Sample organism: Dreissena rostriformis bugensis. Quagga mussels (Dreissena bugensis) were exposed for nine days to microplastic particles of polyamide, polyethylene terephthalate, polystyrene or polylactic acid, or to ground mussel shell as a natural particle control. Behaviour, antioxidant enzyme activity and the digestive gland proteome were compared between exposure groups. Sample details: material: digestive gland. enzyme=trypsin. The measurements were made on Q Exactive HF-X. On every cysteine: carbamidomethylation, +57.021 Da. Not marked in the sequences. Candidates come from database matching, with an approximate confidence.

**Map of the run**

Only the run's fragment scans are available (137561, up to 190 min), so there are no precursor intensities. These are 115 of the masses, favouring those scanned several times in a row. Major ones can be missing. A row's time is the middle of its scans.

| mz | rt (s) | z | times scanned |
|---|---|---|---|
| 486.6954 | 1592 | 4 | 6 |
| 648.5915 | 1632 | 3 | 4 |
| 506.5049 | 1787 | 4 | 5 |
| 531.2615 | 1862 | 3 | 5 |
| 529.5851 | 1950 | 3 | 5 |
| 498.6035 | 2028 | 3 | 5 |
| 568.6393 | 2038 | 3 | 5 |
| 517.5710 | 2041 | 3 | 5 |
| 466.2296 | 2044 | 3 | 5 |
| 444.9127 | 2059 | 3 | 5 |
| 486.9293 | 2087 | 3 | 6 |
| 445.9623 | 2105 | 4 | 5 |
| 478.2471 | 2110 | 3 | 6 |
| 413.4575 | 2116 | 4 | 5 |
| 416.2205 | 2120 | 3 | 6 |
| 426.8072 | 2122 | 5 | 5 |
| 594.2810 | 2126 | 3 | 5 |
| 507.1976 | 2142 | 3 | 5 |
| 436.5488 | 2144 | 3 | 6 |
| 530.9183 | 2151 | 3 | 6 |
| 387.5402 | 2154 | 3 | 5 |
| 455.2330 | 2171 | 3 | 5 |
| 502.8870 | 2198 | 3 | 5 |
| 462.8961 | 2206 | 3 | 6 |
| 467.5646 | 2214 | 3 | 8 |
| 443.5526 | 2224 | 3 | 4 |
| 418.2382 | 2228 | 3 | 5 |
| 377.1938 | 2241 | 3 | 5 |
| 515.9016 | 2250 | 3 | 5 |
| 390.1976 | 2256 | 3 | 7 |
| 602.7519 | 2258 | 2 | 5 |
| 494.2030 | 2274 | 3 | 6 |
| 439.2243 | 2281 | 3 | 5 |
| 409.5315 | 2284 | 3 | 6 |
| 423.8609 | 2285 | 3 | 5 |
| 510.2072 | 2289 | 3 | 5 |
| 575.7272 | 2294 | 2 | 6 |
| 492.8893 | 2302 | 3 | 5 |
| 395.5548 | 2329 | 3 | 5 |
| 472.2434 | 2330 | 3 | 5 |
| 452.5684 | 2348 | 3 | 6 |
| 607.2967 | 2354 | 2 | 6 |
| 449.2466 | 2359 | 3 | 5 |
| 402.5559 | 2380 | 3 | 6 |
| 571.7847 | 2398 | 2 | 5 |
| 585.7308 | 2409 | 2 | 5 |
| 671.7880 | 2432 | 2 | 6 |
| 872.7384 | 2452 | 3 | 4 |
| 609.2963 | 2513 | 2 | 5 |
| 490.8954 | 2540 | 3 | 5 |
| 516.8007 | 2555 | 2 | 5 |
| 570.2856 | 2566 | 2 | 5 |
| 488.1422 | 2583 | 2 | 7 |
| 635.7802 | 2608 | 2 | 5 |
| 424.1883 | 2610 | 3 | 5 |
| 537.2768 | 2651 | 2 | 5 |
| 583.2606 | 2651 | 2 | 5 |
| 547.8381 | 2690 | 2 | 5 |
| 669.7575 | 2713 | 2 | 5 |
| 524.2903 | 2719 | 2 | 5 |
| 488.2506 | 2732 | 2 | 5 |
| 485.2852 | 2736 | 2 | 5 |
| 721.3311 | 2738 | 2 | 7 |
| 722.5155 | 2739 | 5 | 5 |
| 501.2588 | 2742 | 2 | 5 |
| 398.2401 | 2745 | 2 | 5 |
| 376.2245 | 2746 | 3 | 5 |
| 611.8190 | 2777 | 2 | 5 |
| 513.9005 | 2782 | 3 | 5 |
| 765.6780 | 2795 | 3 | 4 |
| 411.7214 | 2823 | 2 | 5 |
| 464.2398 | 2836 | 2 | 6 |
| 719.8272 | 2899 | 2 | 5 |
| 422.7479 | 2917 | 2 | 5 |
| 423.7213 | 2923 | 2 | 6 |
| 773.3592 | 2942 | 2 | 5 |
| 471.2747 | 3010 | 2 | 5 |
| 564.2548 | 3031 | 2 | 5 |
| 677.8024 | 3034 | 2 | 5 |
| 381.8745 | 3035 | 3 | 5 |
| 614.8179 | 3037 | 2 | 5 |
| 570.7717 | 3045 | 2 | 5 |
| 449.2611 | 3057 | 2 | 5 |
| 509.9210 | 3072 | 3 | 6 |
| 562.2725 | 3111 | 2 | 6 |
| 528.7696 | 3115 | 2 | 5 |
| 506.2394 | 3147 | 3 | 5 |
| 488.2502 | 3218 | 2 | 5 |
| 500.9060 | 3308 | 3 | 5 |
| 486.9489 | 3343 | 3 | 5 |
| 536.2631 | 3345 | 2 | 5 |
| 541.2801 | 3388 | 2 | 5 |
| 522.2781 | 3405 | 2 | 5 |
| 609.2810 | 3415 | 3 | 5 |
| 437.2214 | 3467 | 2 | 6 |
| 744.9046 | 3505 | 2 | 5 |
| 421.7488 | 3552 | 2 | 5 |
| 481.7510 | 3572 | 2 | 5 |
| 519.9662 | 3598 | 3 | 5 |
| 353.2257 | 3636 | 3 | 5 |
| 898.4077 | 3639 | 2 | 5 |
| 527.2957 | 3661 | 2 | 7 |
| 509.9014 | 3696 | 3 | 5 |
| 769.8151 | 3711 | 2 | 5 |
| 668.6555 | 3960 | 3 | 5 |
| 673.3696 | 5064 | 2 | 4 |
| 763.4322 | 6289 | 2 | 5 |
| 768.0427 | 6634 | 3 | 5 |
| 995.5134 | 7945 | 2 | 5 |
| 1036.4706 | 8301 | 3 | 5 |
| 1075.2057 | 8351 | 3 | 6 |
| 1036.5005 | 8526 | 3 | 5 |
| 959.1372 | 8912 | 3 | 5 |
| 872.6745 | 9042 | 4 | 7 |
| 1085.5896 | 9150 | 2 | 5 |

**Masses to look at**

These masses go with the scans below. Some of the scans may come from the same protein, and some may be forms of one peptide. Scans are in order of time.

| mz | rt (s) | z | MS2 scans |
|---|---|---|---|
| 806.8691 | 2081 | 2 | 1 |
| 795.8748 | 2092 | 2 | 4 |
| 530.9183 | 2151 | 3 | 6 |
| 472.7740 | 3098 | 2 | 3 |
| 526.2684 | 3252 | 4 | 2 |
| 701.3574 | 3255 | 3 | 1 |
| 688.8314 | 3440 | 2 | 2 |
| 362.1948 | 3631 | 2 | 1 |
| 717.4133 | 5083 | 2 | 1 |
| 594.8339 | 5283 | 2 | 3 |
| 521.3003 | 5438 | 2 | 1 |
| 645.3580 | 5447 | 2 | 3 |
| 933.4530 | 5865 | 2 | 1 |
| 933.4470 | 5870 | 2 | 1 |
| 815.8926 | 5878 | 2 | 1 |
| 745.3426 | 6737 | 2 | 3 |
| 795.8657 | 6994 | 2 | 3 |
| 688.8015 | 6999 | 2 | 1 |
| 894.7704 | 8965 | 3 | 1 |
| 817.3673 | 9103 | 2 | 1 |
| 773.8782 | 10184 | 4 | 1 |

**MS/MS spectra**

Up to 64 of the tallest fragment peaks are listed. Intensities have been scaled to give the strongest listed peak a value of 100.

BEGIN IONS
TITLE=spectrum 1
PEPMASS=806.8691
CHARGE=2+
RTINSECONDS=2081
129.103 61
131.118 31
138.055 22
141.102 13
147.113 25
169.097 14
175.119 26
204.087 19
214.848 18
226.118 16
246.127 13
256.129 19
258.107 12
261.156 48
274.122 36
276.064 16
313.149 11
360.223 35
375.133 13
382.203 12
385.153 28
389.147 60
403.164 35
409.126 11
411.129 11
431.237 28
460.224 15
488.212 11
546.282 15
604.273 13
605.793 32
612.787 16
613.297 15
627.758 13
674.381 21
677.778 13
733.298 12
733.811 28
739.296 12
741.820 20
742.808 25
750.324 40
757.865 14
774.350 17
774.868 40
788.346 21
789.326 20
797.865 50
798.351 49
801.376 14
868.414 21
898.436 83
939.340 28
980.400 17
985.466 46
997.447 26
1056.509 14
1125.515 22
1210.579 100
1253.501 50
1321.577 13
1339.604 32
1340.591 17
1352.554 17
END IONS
Assigned peaks: y1 +K 147.113, y2 +N 261.156, y3 +V 360.223, y5 +AD 546.282, y6 +K 674.381, y8 +GD[Cation:Na] 868.414, y9 +E 997.447, y10 +Q 1125.515, y11²⁺ +V 612.787, y12 +D 1339.604, y13²⁺ +C 750.324, b2 +IC 274.122, b3 +D 389.147, b4 +V 488.212, b8 939.340, b11 +KAD 1253.501, b12 +V 1352.554, b13²⁺ +N 733.811, y1-H2O 129.103, y11-NH3²⁺ 604.273, y12-H2O 1321.577, y13-NH3²⁺ 741.820, a2 246.127, a4 460.224, prec-H2O²⁺ 797.865, prec-NH3²⁺ 798.351, internal-QE 258.107, internal-CD 276.064, internal-CDV 375.133
Sequences that fit:
  ICDVQEGDKADVNK with a sodium ion in place of a proton (+21.982 Da) (unlocalised) [90%]
From: Aldehyde dehydrogenase (DPMN_143499, A0A9D4GH85, Dreissena polymorpha)

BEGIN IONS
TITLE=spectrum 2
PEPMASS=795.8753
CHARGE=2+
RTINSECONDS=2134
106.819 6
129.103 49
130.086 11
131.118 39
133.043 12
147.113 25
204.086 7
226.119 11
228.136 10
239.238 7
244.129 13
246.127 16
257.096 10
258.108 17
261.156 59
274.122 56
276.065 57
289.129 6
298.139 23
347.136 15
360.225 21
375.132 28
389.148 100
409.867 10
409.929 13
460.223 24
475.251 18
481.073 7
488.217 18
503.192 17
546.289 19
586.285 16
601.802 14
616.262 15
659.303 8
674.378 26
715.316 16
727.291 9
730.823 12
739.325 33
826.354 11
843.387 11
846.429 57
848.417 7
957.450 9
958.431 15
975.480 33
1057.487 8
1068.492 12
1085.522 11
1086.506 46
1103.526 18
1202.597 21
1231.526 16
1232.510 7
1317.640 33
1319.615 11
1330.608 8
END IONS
Compared with scan 1, the neutral mass is about 21.99 Da lighter. Shared peaks include scan 1's b2, b3, b4, y1, y2, y3, y5 and y6. Moved by the same mass, divided by the ion's charge: scan 1's b11 to 1231.526, y8 to 846.429, y9 to 975.480, y10 to 1103.526, y11²⁺ to 601.802.
Assigned peaks: y1 +K 147.113, y2 +N 261.156, y3 +V 360.225, y4 +D 475.251, y5 +A 546.289, y6 +K 674.378, y8 +GD 846.429, y9 +E 975.480, y10 +Q 1103.526, y11 +V 1202.597, y11²⁺ 601.802, y12 +D 1317.640, y13²⁺ +C 739.325, b2 +IC 274.122, b3 +D 389.148, b4 +V 488.217, b11 1231.526, b11²⁺ 616.262, b12 +V 1330.608, y1-H2O 129.103, y1-NH3 130.086, y2-NH3 244.129, y9-H2O 957.450, y10-H2O 1085.522, y10-NH3 1086.506, y13-NH3²⁺ 730.823, a2 246.127, a4 460.223, internal-VQ 228.136, internal-QE 258.108, internal-CD 276.065, internal-CDV 375.132, internal-CDVQ 503.192, imm(C(cam)) 133.043
Sequences that fit:
  ICDVQEGDKADVNK [99%]
From: Aldehyde dehydrogenase (DPMN_143499, A0A9D4GH85, Dreissena polymorpha)

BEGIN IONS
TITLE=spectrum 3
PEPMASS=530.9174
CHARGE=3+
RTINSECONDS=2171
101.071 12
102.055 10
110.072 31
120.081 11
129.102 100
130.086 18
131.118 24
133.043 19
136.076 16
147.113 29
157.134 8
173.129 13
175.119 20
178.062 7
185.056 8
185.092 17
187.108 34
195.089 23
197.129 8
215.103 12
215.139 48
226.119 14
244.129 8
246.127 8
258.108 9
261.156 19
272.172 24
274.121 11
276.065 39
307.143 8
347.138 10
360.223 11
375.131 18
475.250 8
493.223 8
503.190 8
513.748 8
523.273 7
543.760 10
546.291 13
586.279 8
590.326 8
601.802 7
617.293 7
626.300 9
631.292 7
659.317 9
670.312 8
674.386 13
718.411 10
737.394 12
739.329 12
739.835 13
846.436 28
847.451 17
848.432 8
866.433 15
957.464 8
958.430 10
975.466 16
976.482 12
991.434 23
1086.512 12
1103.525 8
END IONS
Same neutral mass as scan 2, in a different charge state. Recurring here: scan 2's y4, y5, y6, y8, y9, y10, y11²⁺ and y13²⁺.
Assigned peaks: y1 +K 147.113, y2 +N 261.156, y3 +V 360.223, y4 +D 475.250, y5 +A 546.291, y6 +K 674.386, y8 +GD 846.436, y9 +E 975.466, y10 +Q 1103.525, y11²⁺ +V 601.802, y12²⁺ +D 659.317, y13²⁺ +C 739.329, y13³⁺ 493.223, b2 +IC 274.121, y1-H2O 129.102, y1-NH3 130.086, y2-NH3 244.129, y9-H2O 957.464, y9-NH3 958.430, y10-NH3 1086.512, y10-NH3²⁺ 543.760, a2 246.127, internal-CDV 375.131, internal-CDVQ 503.190, imm(Q) 101.071, imm(E) 102.055, imm(C(cam)) 133.043, y13²⁺ isotope 739.835
Sequences that fit:
  ICDVQEGDKADVNK [99%]
From: Aldehyde dehydrogenase (DPMN_143499, A0A9D4GH85, Dreissena polymorpha)

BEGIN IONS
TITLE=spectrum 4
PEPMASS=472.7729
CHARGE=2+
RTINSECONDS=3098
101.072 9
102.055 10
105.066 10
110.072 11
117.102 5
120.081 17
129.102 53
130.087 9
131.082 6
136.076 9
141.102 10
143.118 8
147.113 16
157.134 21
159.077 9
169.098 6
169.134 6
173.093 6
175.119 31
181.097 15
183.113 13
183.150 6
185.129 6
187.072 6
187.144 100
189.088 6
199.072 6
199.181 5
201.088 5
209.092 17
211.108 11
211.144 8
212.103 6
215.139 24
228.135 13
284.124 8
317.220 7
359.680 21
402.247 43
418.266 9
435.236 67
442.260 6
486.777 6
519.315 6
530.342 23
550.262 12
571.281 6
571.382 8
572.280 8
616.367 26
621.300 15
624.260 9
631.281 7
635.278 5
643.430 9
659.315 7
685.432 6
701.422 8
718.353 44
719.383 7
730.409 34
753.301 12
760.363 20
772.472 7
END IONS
Assigned peaks: y1 +K 147.113, y3 +GL 317.220, y4 +T 418.266, y5 +T 519.315, y6 +P 616.367, y7 +N 730.409, b2 +TI 215.139, y1-H2O 129.102, y1-NH3 130.087, a2 187.144
Sequences that fit:
  TINPTTGLK [99%]
From: Aldehyde dehydrogenase (DPMN_143499, A0A9D4GH85, Dreissena polymorpha)

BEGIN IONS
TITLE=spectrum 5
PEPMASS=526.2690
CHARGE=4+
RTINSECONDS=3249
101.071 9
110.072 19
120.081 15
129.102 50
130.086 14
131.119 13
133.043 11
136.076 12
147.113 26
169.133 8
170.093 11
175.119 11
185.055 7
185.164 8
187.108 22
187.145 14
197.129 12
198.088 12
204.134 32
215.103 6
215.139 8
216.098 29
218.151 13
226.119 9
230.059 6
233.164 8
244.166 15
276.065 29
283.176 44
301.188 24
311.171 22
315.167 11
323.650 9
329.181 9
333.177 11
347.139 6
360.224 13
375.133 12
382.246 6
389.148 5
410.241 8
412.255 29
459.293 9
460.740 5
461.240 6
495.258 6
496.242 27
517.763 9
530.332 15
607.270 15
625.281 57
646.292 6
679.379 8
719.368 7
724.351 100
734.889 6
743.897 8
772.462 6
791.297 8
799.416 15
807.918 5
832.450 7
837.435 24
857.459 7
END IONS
Compared with scan 2, this peptide measures about 511.31 Da heavier. The peaks in common include scan 2's b3 and y1. Moved by the same mass, divided by the ion's charge: that scan's y2 to 772.462 (y8 here), y11²⁺ to 857.459 (y17²⁺ here).
Assigned peaks: y1 +K 147.113, y2 +A 218.151, y4 +AA 360.224, y5 +V 459.293, y6 +A 530.332, y8 +NK 772.462, y14²⁺ 679.379, y15²⁺ +E 743.897, y16²⁺ +Q 807.918, y17²⁺ +V 857.459, b3 +ICD 389.148, y1-H2O 129.102, y1-NH3 130.086, y15-H2O²⁺ 734.889, y16-NH3²⁺ 799.416, b11-H2O²⁺ 607.270, imm(Q) 101.071, imm(C(cam)) 133.043
Sequences that fit:
  ICDVQEGDKADVNKAVAAAK [99%]
From: Aldehyde dehydrogenase (DPMN_143499, A0A9D4GH85, Dreissena polymorpha)

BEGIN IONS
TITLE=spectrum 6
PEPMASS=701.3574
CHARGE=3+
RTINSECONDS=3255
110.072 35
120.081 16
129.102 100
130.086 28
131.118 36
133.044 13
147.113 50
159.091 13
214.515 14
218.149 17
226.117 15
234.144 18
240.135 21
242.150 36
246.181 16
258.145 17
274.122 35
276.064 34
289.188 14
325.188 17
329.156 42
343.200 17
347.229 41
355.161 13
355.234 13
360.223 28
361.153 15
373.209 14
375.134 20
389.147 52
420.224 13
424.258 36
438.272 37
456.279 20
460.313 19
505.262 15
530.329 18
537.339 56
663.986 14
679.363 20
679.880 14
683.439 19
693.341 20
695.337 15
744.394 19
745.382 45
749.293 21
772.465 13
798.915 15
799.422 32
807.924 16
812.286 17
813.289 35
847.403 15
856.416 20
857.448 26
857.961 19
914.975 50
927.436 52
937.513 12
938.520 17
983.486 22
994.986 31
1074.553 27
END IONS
The same neutral mass as scan 5, in a different charge state and at about the same time. Shared peaks include scan 5's b3, y1, y2, y4, y6, y8, y16²⁺ and y17²⁺.
Assigned peaks: y1 +K 147.113, y2 +A 218.149, y3 +A 289.188, y4 +A 360.223, y6 +AV 530.329, y8 +NK 772.465, y16²⁺ 807.924, y17²⁺ +V 857.448, y18²⁺ +D 914.975, y19²⁺ +C 994.986, b2 +IC 274.122, b3 +D 389.147, y1-H2O 129.102, y1-NH3 130.086, y4-NH3 343.200, y16-H2O²⁺ 798.915, a3 361.153, internal-AVA 242.150, internal-CDV 375.134, imm(C(cam)) 133.044
Sequences that fit:
  ICDVQEGDKADVNKAVAAAK [99%]
From: Aldehyde dehydrogenase (DPMN_143499, A0A9D4GH85, Dreissena polymorpha)

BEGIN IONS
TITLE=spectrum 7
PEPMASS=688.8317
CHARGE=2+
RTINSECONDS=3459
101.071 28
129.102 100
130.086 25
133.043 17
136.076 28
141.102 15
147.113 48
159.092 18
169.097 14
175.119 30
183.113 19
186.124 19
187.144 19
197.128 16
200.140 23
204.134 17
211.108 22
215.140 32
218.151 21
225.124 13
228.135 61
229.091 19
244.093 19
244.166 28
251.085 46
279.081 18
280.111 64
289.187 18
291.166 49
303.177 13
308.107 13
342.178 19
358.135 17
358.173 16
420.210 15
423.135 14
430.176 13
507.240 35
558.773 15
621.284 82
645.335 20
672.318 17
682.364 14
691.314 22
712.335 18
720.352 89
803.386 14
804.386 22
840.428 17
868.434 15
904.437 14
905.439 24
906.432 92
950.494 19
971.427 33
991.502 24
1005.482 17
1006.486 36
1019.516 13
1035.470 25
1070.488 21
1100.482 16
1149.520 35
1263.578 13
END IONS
Assigned peaks: y1 +K 147.113, y2 +G 204.134, y3 +S 291.166, y4 +E 420.210, y5 +S 507.240, y6 +N 621.284, y7 +V 720.352, y8 +W 906.432, y9 +E 1035.470, y10 +N 1149.520, b2 +IN 228.135, b3 +N 342.178, y1-H2O 129.102, y1-NH3 130.086, y2-H2O 186.124, b2-NH3 211.108, a2 200.140, internal-NNE 358.135, internal-NEW 430.176, imm(W) 159.092
Sequences that fit:
  INNEWVNSESGK [90%]
From: Aldehyde dehydrogenase (DPMN_143499, A0A9D4GH85, Dreissena polymorpha)

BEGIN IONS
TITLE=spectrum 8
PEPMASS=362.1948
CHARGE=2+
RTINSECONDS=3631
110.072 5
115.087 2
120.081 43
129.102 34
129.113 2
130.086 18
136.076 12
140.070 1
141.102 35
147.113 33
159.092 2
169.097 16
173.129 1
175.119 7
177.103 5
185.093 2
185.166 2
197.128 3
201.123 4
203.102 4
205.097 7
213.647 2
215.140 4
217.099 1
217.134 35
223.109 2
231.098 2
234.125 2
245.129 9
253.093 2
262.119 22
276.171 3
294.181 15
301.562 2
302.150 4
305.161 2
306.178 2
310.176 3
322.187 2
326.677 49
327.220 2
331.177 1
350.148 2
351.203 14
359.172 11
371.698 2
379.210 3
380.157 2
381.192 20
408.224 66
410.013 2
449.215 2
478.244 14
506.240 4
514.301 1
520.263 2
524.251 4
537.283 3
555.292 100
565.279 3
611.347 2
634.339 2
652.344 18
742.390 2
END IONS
Assigned peaks: y1 +K 147.113, y2 +F 294.181, y3 +G 351.203, y4 +G 408.224, y5 +F 555.292, y6 +P 652.344, y6²⁺ 326.677, b2 +AP 169.097, y1-H2O 129.102, y1-NH3 130.086, y2-H2O 276.171, a2 141.102, internal-FG-CO 177.103, internal-FG 205.097, internal-PF-CO 217.134, internal-PF 245.129, internal-FGG 262.119, internal-PFG 302.150, internal-PFGG 359.172, internal-PFGGF 506.240, imm(F) 120.081
Sequences that fit:
  APFGGFK [99%]
From: a variant or close relative of Aldehyde dehydrogenase (DPMN_143499, A0A9D4GH85, Dreissena polymorpha)

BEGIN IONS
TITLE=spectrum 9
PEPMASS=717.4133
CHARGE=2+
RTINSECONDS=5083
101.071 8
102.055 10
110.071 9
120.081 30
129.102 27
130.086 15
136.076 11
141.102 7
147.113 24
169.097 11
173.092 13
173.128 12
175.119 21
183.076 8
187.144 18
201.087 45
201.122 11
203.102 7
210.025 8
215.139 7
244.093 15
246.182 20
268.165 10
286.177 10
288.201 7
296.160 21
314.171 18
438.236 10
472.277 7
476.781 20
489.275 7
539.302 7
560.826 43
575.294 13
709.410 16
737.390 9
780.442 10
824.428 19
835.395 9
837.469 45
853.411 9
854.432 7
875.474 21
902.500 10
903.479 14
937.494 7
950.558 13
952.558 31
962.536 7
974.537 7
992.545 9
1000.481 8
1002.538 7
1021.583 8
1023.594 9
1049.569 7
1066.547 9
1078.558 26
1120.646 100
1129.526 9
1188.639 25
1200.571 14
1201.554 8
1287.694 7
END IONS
Assigned peaks: y1 +K 147.113, y2 +V 246.182, y4 +PE 472.277, y8 952.558, y8²⁺ 476.781, y9 +A 1023.594, y10 +P 1120.646, y10²⁺ 560.826, b2 +[Acetyl]-AS 201.087, b3 +I 314.171, b9 962.536, b11 +PE 1188.639, b12 +V 1287.694, y1-H2O 129.102, y1-NH3 130.086, b2-H2O 183.076, b3-H2O 296.160, a2 173.092, a3 286.177, internal-PA-CO 141.102, internal-PA 169.097, internal-SI-CO 173.128, internal-SI 201.122, imm(E) 102.055
Sequences that fit:
  [Acetyl]-ASIPAPIRNPEVK [90%]
From: Aldehyde dehydrogenase (DPMN_143499, A0A9D4GH85, Dreissena polymorpha)

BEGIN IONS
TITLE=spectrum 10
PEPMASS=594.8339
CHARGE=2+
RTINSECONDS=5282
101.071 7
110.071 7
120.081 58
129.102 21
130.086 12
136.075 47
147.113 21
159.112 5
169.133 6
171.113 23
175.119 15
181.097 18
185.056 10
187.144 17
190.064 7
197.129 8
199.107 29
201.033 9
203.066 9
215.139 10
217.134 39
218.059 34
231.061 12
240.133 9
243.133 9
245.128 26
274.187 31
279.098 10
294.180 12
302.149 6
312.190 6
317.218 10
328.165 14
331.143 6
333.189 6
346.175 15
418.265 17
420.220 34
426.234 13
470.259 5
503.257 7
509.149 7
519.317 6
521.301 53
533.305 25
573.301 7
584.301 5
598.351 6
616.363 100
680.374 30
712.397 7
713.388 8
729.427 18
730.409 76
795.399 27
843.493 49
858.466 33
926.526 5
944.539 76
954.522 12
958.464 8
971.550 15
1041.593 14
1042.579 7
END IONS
Relative to scan 4, this peptide measures about 244.12 Da heavier. The peaks in common include scan 4's y1, y3, y4, y5, y6 and y7.
Assigned peaks: y1 +K 147.113, y3 +GL 317.218, y4 +T 418.265, y5 +T 519.317, y6 +P 616.363, y7 +N 730.409, y8 +I 843.493, y9 +T 944.539, y10 +P 1041.593, y10²⁺ 521.301, b2 +FP 245.128, b3 +T 346.175, b5 +IN 573.301, y1-H2O 129.102, y1-NH3 130.086, y6-H2O 598.351, y7-H2O 712.397, y7-NH3 713.388, y9-H2O 926.526, b3-H2O 328.165, a2 217.134, internal-GL 171.113, internal-PT-H2O 181.097, internal-TI-CO 187.144, internal-TI-H2O 197.129, internal-PT 199.107, internal-TI 215.139, internal-PTI-H2O 294.180, internal-PTI 312.190, internal-PTIN 426.234, internal-PTTGL 470.259, imm(F) 120.081
Sequences that fit:
  FPTINPTTGLK [99%]
From: Aldehyde dehydrogenase (DPMN_143499, A0A9D4GH85, Dreissena polymorpha)

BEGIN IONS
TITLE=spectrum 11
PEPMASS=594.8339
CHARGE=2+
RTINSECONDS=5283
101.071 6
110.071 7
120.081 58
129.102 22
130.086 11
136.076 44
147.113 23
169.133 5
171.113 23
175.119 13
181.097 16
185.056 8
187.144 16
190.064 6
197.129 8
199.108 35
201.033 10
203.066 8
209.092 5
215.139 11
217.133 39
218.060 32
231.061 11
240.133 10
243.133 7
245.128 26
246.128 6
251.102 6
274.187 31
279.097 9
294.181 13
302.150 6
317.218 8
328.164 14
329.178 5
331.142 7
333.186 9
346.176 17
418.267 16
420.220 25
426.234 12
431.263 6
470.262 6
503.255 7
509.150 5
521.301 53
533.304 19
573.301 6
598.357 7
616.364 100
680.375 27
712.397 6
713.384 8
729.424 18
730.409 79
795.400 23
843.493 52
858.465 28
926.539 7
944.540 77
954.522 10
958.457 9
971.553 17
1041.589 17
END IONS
The same precursor as scan 10 and at about the same time. Shared peaks include that scan's y3, y4, y6, y7, y8, y9, y10 and y10²⁺.
Assigned peaks: y1 +K 147.113, y3 +GL 317.218, y4 +T 418.267, y6 +PT 616.364, y7 +N 730.409, y8 +I 843.493, y9 +T 944.540, y10 +P 1041.589, y10²⁺ 521.301, b2 +FP 245.128, b3 +T 346.176, b5 +IN 573.301, y1-H2O 129.102, y1-NH3 130.086, y6-H2O 598.357, y7-H2O 712.397, y7-NH3 713.384, b3-H2O 328.164, a2 217.133, internal-GL 171.113, internal-PT-H2O 181.097, internal-TI-CO 187.144, internal-TI-H2O 197.129, internal-PT 199.108, internal-TI 215.139, internal-PTIN 426.234, internal-PTTGL 470.262, imm(F) 120.081
Sequences that fit:
  FPTINPTTGLK [99%]
From: Aldehyde dehydrogenase (DPMN_143499, A0A9D4GH85, Dreissena polymorpha)

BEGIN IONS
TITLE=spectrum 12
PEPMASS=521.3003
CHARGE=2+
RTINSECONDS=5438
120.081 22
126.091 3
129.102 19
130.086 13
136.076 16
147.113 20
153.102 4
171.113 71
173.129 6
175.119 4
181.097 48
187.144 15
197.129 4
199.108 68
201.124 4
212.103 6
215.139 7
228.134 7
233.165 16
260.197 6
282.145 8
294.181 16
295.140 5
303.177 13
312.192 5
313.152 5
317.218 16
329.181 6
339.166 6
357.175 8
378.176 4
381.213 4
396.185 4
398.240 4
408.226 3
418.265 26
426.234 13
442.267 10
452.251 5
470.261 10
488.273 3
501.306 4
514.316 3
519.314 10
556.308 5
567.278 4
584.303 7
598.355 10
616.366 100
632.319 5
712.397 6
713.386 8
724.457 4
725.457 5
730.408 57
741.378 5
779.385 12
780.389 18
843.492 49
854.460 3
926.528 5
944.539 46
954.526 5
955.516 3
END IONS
Against scan 4, this peptide measures about 97.05 Da heavier. The peaks in common include that scan's y1, y3, y4, y5, y6 and y7. Shifted by that mass: that scan's b2 to 312.192 (b3 here).
Assigned peaks: y1 +K 147.113, y2 +L 260.197, y3 +G 317.218, y4 +T 418.265, y5 +T 519.314, y6 +P 616.366, y7 +N 730.408, y8 +I 843.492, y9 +T 944.539, b2 +PT 199.108, b3 +I 312.192, b4 +N 426.234, y1-H2O 129.102, y1-NH3 130.086, y5-H2O 501.306, y6-H2O 598.355, y7-H2O 712.397, y7-NH3 713.386, y9-H2O 926.528, b2-H2O 181.097, b3-H2O 294.181, b4-H2O 408.226, a2 171.113, a4 398.240, internal-TI-CO 187.144, internal-TI-H2O 197.129, internal-NP 212.103, internal-TI 215.139, internal-IN 228.134, internal-NPT-H2O 295.140, internal-NPT 313.152, internal-TIN 329.181, internal-PTTG 357.175, internal-PTTGL 470.261
Sequences that fit:
  PTINPTTGLK [99%]
From: Aldehyde dehydrogenase (DPMN_143499, A0A9D4GH85, Dreissena polymorpha)

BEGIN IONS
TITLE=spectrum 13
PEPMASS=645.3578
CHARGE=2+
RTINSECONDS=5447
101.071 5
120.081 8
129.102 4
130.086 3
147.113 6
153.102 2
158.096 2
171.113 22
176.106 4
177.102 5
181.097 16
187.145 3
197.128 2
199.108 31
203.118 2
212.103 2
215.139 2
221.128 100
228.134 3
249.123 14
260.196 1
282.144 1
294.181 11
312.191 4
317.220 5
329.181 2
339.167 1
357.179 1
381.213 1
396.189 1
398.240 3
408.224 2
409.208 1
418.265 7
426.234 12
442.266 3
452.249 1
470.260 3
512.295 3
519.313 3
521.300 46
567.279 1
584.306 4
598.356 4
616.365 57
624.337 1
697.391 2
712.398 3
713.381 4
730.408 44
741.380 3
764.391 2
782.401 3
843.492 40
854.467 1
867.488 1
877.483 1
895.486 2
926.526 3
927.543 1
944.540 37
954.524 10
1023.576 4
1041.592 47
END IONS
Against scan 10, this peptide measures about 101.05 Da heavier. The peaks in common include scan 10's y4, y5, y6, y7, y8, y9, y10 and y10²⁺.
Assigned peaks: y1 +K 147.113, y2 +L 260.196, y3 +G 317.220, y4 +T 418.265, y5 +T 519.313, y6 +P 616.365, y7 +N 730.408, y8 +I 843.492, y9 +T 944.540, y10 +P 1041.592, y10²⁺ 521.300, b2 +TF 249.123, y1-H2O 129.102, y1-NH3 130.086, y6-H2O 598.356, y7-H2O 712.398, y7-NH3 713.381, y9-H2O 926.526, y10-H2O 1023.576, y10-H2O²⁺ 512.295, a2 221.128, internal-GL 171.113, internal-PT-H2O 181.097, internal-TI-CO 187.145, internal-TI-H2O 197.128, internal-PT 199.108, internal-NP 212.103, internal-TI 215.139, internal-IN 228.134, internal-PTI-H2O 294.181, internal-PTI 312.191, internal-TIN 329.181, internal-PTTG 357.179, internal-PTIN 426.234, internal-PTTGL 470.260, internal-PTINPT 624.337, imm(F) 120.081
Sequences that fit:
  TFPTINPTTGLK [99%]
From: Aldehyde dehydrogenase (DPMN_143499, A0A9D4GH85, Dreissena polymorpha)

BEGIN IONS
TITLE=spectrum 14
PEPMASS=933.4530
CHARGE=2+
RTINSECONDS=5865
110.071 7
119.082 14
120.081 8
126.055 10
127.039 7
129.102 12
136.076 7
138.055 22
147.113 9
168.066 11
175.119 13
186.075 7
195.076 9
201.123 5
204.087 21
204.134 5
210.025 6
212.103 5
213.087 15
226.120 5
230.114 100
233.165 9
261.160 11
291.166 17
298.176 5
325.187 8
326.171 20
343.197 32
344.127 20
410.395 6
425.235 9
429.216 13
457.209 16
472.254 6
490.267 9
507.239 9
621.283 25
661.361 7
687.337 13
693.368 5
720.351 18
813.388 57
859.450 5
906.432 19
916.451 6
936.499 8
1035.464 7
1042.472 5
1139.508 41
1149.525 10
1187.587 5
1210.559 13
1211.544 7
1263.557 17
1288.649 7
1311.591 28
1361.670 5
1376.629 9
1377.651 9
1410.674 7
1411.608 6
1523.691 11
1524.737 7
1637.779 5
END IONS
Relative to scan 7, the neutral mass is about 489.24 Da heavier. The peaks in common include that scan's y2, y3, y5, y6, y7, y8, y9 and y10.
Assigned peaks: y1 +K 147.113, y2 +G 204.134, y3 +S 291.166, y5 +SE 507.239, y6 +N 621.283, y7 +V 720.351, y8 +W 906.432, y9 +E 1035.464, y10 +N 1149.525, y11 +N 1263.557, y12 +I 1376.629, b2 +TQ 230.114, b3 +I 343.197, b4 +F 490.267, y1-H2O 129.102, b2-H2O 212.103, b2-NH3 213.087, b3-H2O 325.187, b3-NH3 326.171, b4-H2O 472.254, internal-IF-CO 233.165, internal-IF 261.160, imm(F) 120.081
Sequences that fit:
  TQIFINNEWVNSESGK [99%]
From: Aldehyde dehydrogenase (DPMN_143499, A0A9D4GH85, Dreissena polymorpha)

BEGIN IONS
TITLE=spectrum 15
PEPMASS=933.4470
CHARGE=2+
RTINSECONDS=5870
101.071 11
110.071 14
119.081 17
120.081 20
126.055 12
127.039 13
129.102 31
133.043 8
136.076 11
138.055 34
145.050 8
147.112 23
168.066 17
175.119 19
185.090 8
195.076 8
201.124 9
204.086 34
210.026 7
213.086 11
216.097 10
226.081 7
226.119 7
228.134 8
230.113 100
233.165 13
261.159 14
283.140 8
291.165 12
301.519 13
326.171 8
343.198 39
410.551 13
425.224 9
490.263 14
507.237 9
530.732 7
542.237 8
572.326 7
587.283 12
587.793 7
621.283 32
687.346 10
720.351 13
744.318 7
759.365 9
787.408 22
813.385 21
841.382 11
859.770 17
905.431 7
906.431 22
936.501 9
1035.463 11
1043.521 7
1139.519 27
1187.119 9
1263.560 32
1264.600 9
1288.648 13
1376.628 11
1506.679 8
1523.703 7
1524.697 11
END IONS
The same precursor as scan 14 and at about the same time. Recurring here: that scan's y3, y5, y6, y7, y8, y9, y11 and y12.
Assigned peaks: y1 +K 147.112, y3 +SG 291.165, y5 +SE 507.237, y6 +N 621.283, y7 +V 720.351, y8 +W 906.431, y9 +E 1035.463, y11 +NN 1263.560, y12 +I 1376.628, y13 +F 1523.703, b2 +TQ 230.113, b3 +I 343.198, b4 +F 490.263, y1-H2O 129.102, y13-NH3 1506.679, b2-NH3 213.086, b3-NH3 326.171, imm(Q) 101.071, imm(F) 120.081, y13 isotope 1524.697
Sequences that fit:
  TQIFINNEWVNSESGK [90%]
From: Aldehyde dehydrogenase (DPMN_143499, A0A9D4GH85, Dreissena polymorpha)

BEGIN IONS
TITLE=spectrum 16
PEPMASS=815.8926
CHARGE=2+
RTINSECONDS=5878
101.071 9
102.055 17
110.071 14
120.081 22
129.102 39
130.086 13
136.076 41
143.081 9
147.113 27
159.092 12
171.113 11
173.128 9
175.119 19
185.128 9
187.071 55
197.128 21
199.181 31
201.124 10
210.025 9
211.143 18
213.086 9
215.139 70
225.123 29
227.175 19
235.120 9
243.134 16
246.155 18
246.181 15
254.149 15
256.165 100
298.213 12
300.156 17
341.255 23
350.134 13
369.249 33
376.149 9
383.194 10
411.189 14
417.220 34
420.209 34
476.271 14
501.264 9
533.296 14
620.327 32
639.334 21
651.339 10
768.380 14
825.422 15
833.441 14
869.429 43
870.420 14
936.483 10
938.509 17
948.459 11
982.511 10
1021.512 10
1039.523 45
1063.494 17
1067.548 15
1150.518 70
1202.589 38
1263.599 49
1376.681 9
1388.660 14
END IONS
Assigned peaks: y1 +K 147.113, y2 +V 246.181, y4 +TE 476.271, y5 +Y 639.334, y6 +Q[Deamidated] 768.380, y7 +T 869.429, y8 +L 982.511, y9 +G 1039.523, y10 +Y 1202.589, y12 +GE 1388.660, b2 +EL 243.134, b3 +G 300.156, y1-H2O 129.102, y1-NH3 130.086, y9-H2O 1021.512, b2-H2O 225.123, b4-H2O 411.189, a1 102.055, a2 215.139, internal-GEY 350.134, imm(Y) 136.076
Sequences that fit:
  ELGEYGLTQ[Deamidated]YTEVK [99%]
From: a variant or close relative of Aldehyde dehydrogenase (DPMN_143499, A0A9D4GH85, Dreissena polymorpha)

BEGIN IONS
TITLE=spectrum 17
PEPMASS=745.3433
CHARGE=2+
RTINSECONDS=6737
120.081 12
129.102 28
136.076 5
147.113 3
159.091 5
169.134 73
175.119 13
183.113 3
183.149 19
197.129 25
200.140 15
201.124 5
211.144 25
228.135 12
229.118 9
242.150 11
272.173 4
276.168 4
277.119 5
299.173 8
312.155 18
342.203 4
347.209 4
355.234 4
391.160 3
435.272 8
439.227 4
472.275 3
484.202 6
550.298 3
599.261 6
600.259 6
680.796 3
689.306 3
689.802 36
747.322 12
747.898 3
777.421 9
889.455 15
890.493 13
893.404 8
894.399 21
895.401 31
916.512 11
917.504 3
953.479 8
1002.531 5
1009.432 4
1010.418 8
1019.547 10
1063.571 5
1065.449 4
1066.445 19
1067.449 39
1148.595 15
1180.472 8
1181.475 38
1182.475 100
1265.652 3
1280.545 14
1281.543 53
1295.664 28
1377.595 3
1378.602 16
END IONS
Assigned peaks: y1 +R 175.119, y2 +T 276.168, y3 +Y 439.227, y4 +C 599.261, y6 +FF 893.404, y8 +GD 1065.449, y9 +D 1180.472, b2 +IP 211.144, a2 183.149, imm(F) 120.081, imm(Y) 136.076
Sequences that fit:
  IPVDGDFFCYTR [90%]
From: a variant or close relative of Aldehyde dehydrogenase (DPMN_143499, A0A9D4GH85, Dreissena polymorpha)

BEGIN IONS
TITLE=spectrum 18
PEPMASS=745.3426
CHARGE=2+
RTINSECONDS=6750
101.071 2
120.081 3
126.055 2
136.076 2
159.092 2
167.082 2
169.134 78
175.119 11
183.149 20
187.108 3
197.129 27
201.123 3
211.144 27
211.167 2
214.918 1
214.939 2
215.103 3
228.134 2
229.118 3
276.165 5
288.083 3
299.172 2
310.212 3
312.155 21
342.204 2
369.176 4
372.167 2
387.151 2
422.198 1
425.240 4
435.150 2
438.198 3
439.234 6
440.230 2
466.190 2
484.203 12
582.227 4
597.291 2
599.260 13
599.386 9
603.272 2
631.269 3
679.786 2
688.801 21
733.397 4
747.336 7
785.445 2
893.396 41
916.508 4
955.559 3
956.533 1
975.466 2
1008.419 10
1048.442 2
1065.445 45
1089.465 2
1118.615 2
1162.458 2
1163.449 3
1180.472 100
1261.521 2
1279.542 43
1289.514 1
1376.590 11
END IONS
The same precursor as scan 17 and at about the same time. The peaks in common include that scan's b2, y1, y2, y3, y4, y6, y8 and y9.
Assigned peaks: y1 +R 175.119, y2 +T 276.165, y3 +Y 439.234, y4 +C 599.260, y6 +FF 893.396, y7 +D 1008.419, y8 +G 1065.445, y9 +D 1180.472, y10 +V 1279.542, y11 +P 1376.590, y11²⁺ 688.801, b2 +IP 211.144, b3 +V 310.212, b4 +D 425.240, b6 +GD 597.291, y3-NH3 422.198, y6-H2O²⁺ 438.198, y9-H2O 1162.458, y9-NH3 1163.449, y10-H2O 1261.521, y10-H2O²⁺ 631.269, a2 183.149, internal-PV-CO 169.134, internal-VD-CO 187.108, internal-PV 197.129, internal-VD 215.103, internal-DGD 288.083, internal-PVD 312.155, internal-PVDG 369.176, internal-VDGD 387.151, internal-DGDF 435.150, internal-PVDGD 484.203, imm(F) 120.081, imm(Y) 136.076
Sequences that fit:
  IPVDGDFFCYTR [99%]
From: a variant or close relative of Aldehyde dehydrogenase (DPMN_143499, A0A9D4GH85, Dreissena polymorpha)

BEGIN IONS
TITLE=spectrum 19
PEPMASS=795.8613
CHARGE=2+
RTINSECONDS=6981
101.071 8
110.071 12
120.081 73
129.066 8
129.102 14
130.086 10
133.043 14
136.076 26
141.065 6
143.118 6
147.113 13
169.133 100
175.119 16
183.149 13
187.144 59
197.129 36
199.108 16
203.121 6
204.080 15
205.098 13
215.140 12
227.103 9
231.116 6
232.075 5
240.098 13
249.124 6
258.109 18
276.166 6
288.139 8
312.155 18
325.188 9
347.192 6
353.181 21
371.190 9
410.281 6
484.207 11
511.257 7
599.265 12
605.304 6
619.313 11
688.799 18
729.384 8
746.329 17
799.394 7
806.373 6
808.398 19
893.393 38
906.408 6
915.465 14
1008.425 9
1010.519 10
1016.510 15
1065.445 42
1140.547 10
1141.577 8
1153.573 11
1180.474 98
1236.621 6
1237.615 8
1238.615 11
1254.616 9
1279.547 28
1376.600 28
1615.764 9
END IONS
Against scan 17, the neutral mass is about 101.04 Da heavier. The peaks in common include that scan's y1, y2, y4, y6, y8 and y9.
Assigned peaks: y1 +R 175.119, y2 +T 276.166, y4 +CY 599.265, y5 +F 746.329, y6 +F 893.393, y7 +D 1008.425, y8 +G 1065.445, y9 +D 1180.474, y10 +V 1279.547, y11 +P 1376.600, y11²⁺ 688.799, b2 +TI 215.140, b2-H2O 197.129, a2 187.144, internal-PVD 312.155, internal-PVDGD 484.207, imm(F) 120.081, imm(C(cam)) 133.043, imm(Y) 136.076
Sequences that fit:
  TIPVDGDFFCYTR [90%]
From: a variant or close relative of Aldehyde dehydrogenase (DPMN_143499, A0A9D4GH85, Dreissena polymorpha)

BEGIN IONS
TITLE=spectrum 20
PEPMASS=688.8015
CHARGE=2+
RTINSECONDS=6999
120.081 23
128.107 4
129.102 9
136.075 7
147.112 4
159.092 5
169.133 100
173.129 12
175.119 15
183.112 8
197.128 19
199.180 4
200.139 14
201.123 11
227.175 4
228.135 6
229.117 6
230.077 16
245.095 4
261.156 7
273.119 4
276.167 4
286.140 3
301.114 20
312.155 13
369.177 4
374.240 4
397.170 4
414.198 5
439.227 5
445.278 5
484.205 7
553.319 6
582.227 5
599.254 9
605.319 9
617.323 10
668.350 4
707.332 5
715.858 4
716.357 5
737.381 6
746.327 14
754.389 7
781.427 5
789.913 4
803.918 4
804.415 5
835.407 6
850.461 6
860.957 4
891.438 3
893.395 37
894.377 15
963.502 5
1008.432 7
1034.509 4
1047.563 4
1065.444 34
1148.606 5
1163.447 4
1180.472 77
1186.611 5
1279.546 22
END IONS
Against scan 18, this peptide measures about 113.08 Da lighter. The peaks in common include scan 18's y2, y3, y4, y6, y7, y8, y9 and y10. Moved by the same mass: scan 18's b3 to 197.128 (b2 here), b4 to 312.155 (b3 here), b6 to 484.205 (b5 here).
Assigned peaks: y1 +R 175.119, y2 +T 276.167, y3 +Y 439.227, y4 +C 599.254, y5 +F 746.327, y6 +F 893.395, y7 +D 1008.432, y8 +G 1065.444, y9 +D 1180.472, y10 +V 1279.546, b2 +PV 197.128, b3 +D 312.155, b4 +G 369.177, b5 +D 484.205, y4-NH3 582.227, y9-NH3 1163.447, a2 169.133, imm(F) 120.081, imm(Y) 136.075
Sequences that fit:
  PVDGDFFCYTR [99%]
From: a variant or close relative of Aldehyde dehydrogenase (DPMN_143499, A0A9D4GH85, Dreissena polymorpha)

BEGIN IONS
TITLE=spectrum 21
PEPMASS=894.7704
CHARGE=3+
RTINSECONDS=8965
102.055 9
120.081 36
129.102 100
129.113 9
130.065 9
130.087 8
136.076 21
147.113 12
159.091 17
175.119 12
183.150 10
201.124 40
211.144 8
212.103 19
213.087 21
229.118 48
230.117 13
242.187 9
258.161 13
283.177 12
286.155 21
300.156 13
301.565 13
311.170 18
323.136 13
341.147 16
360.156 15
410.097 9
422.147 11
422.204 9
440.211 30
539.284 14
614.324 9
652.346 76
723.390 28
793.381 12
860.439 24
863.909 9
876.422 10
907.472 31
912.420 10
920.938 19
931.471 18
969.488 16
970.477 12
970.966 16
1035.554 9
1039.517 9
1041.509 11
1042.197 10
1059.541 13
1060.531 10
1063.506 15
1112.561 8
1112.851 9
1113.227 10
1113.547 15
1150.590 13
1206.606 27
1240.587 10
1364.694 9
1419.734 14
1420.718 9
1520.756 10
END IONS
Assigned peaks: y1 +K 147.113, y6 652.346, y7 +A 723.390, y8 +H 860.439, y9 +A 931.471, y10 +Q 1059.541, y11 +F 1206.606, y13 +NV 1419.734, y15²⁺ +CF 863.909, y16²⁺ +N 920.938, y17²⁺ +V 970.477, y18²⁺ +W 1063.506, b2 +VE 229.118, b3 +A 300.156, y1-H2O 129.102, y1-NH3 130.087, y8-NH3²⁺ 422.204, y16-NH3²⁺ 912.420, b5-H2O 440.211, b6-H2O 539.284, a2 201.124, internal-VW-CO 258.161, internal-VW 286.155, internal-NCF 422.147, imm(E) 102.055, imm(F) 120.081, imm(W) 159.091
Sequences that fit:
  VEAGTVWVNCFNVFQAHAPFGGFK [99%]
From: a variant or close relative of Aldehyde dehydrogenase (DPMN_143499, A0A9D4GH85, Dreissena polymorpha)

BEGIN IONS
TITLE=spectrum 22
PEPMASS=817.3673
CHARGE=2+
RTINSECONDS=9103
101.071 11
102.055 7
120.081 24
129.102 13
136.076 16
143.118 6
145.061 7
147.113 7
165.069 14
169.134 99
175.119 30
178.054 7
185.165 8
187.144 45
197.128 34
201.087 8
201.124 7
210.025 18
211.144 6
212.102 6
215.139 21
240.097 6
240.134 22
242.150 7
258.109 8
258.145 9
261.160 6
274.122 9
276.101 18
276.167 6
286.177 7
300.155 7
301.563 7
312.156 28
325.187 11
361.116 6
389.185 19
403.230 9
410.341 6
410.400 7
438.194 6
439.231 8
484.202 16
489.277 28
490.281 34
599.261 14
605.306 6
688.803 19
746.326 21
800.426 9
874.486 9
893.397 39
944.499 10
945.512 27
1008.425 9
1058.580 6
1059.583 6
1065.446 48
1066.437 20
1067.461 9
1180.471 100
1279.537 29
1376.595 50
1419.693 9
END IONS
Compared with scan 19, this peptide measures about 43.01 Da heavier. Recurring here: scan 19's y5, y6, y7, y8, y9, y10, y11 and y11²⁺. Shifted by that mass: that scan's b2 to 258.145.
Assigned peaks: y1 +R 175.119, y2 +T 276.167, y3 +Y 439.231, y4 +C 599.261, y5 +F 746.326, y6 +F 893.397, y7 +D 1008.425, y8 +G 1065.446, y9 +D 1180.471, y10 +V 1279.537, y11 +P 1376.595, y11²⁺ 688.803, b1 +[Carbamyl]-T 145.061, b2 +I 258.145, y6-H2O²⁺ 438.194, b2-H2O 240.134, internal-PV-CO 169.134, internal-PV 197.128, internal-IP 211.144, internal-PVD 312.156, internal-PVDGD 484.202, imm(F) 120.081, imm(Y) 136.076
Sequences that fit:
  [Carbamyl]-TIPVDGDFFCYTR [85%]
From: a variant or close relative of Aldehyde dehydrogenase (DPMN_143499, A0A9D4GH85, Dreissena polymorpha)

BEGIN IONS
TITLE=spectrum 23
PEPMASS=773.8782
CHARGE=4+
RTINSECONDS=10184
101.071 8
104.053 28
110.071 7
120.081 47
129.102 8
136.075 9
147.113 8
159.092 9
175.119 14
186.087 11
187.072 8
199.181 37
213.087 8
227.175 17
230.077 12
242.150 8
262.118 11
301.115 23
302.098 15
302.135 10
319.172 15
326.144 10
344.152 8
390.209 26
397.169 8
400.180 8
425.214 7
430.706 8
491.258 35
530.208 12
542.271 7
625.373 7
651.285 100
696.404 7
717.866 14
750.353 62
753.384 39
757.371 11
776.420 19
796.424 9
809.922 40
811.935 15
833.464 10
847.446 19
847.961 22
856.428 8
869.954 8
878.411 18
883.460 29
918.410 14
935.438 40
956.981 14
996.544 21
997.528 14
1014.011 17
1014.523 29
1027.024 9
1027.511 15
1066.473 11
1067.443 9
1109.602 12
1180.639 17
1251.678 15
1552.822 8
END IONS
Assigned peaks: y1 +R 175.119, y3 +GS 319.172, y4 +A 390.209, y5 +T 491.258, y6 +C 651.285, y6²⁺ 326.144, y7 +V 750.353, y8 +Q 878.411, y9 +G 935.438, y10 +M 1066.473, b2 +DA 187.072, b3 +D 302.098, b5 +LD 530.208, b7 +KV 757.371, b8 +V 856.428, b13²⁺ 717.866, b14²⁺ +A 753.384, b15²⁺ +L 809.922, b16²⁺ +F 883.460, b17²⁺ +F 956.981, b18²⁺ +N 1014.011, y8-H2O²⁺ 430.706, y9-NH3 918.410, b4-H2O 397.169, internal-GQ 186.087, internal-FN 262.118, imm(Q) 101.071, imm(M) 104.053, imm(H) 110.071, imm(F) 120.081
Sequences that fit:
  DADLDKVVELAHQALFFNMGQVCTAGSR [99%]
From: a variant or close relative of Aldehyde dehydrogenase (DPMN_143499, A0A9D4GH85, Dreissena polymorpha)

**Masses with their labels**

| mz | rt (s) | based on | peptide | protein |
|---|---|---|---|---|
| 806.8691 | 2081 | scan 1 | ICDVQEGDKADVNK with a sodium ion in place of a proton (+21.982 Da); the site is not settled | Aldehyde dehydrogenase (A0A9D4GH85) |
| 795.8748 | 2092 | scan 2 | ICDVQEGDKADVNK | Aldehyde dehydrogenase (A0A9D4GH85) |
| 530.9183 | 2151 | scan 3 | ICDVQEGDKADVNK | Aldehyde dehydrogenase (A0A9D4GH85) |
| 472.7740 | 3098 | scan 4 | TINPTTGLK | Aldehyde dehydrogenase (A0A9D4GH85) |
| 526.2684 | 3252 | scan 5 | ICDVQEGDKADVNKAVAAAK | Aldehyde dehydrogenase (A0A9D4GH85) |
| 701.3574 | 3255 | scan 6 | ICDVQEGDKADVNKAVAAAK | Aldehyde dehydrogenase (A0A9D4GH85) |
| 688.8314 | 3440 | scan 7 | INNEWVNSESGK | Aldehyde dehydrogenase (A0A9D4GH85) |
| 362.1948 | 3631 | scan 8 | APFGGFK | a variant or close relative of Aldehyde dehydrogenase (A0A9D4GH85) |
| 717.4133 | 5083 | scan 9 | [Acetyl]-ASIPAPIRNPEVK | Aldehyde dehydrogenase (A0A9D4GH85) |
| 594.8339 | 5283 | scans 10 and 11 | FPTINPTTGLK | Aldehyde dehydrogenase (A0A9D4GH85) |
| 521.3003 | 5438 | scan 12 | PTINPTTGLK | Aldehyde dehydrogenase (A0A9D4GH85) |
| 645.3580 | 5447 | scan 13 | TFPTINPTTGLK | Aldehyde dehydrogenase (A0A9D4GH85) |
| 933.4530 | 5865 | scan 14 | TQIFINNEWVNSESGK | Aldehyde dehydrogenase (A0A9D4GH85) |
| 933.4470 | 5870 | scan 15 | TQIFINNEWVNSESGK | Aldehyde dehydrogenase (A0A9D4GH85) |
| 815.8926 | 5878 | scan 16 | ELGEYGLTQ[Deamidated]YTEVK | a variant or close relative of Aldehyde dehydrogenase (A0A9D4GH85) |
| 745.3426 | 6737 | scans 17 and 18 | IPVDGDFFCYTR | a variant or close relative of Aldehyde dehydrogenase (A0A9D4GH85) |
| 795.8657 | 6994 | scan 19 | TIPVDGDFFCYTR | a variant or close relative of Aldehyde dehydrogenase (A0A9D4GH85) |
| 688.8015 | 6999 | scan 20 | PVDGDFFCYTR | a variant or close relative of Aldehyde dehydrogenase (A0A9D4GH85) |
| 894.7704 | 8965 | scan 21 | VEAGTVWVNCFNVFQAHAPFGGFK | a variant or close relative of Aldehyde dehydrogenase (A0A9D4GH85) |
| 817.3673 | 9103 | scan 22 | [Carbamyl]-TIPVDGDFFCYTR | a variant or close relative of Aldehyde dehydrogenase (A0A9D4GH85) |
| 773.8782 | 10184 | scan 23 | DADLDKVVELAHQALFFNMGQVCTAGSR | a variant or close relative of Aldehyde dehydrogenase (A0A9D4GH85) |

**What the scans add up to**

- Scans 1, 2, 3, 4, 5, 6, 7, 8, 9, 10, 11, 12, 13, 14, 15, 16, 17, 18, 19, 20, 21, 22 and 23: 16 peptides of Aldehyde dehydrogenase (DPMN_143499, A0A9D4GH85, Dreissena polymorpha) or of its close relatives.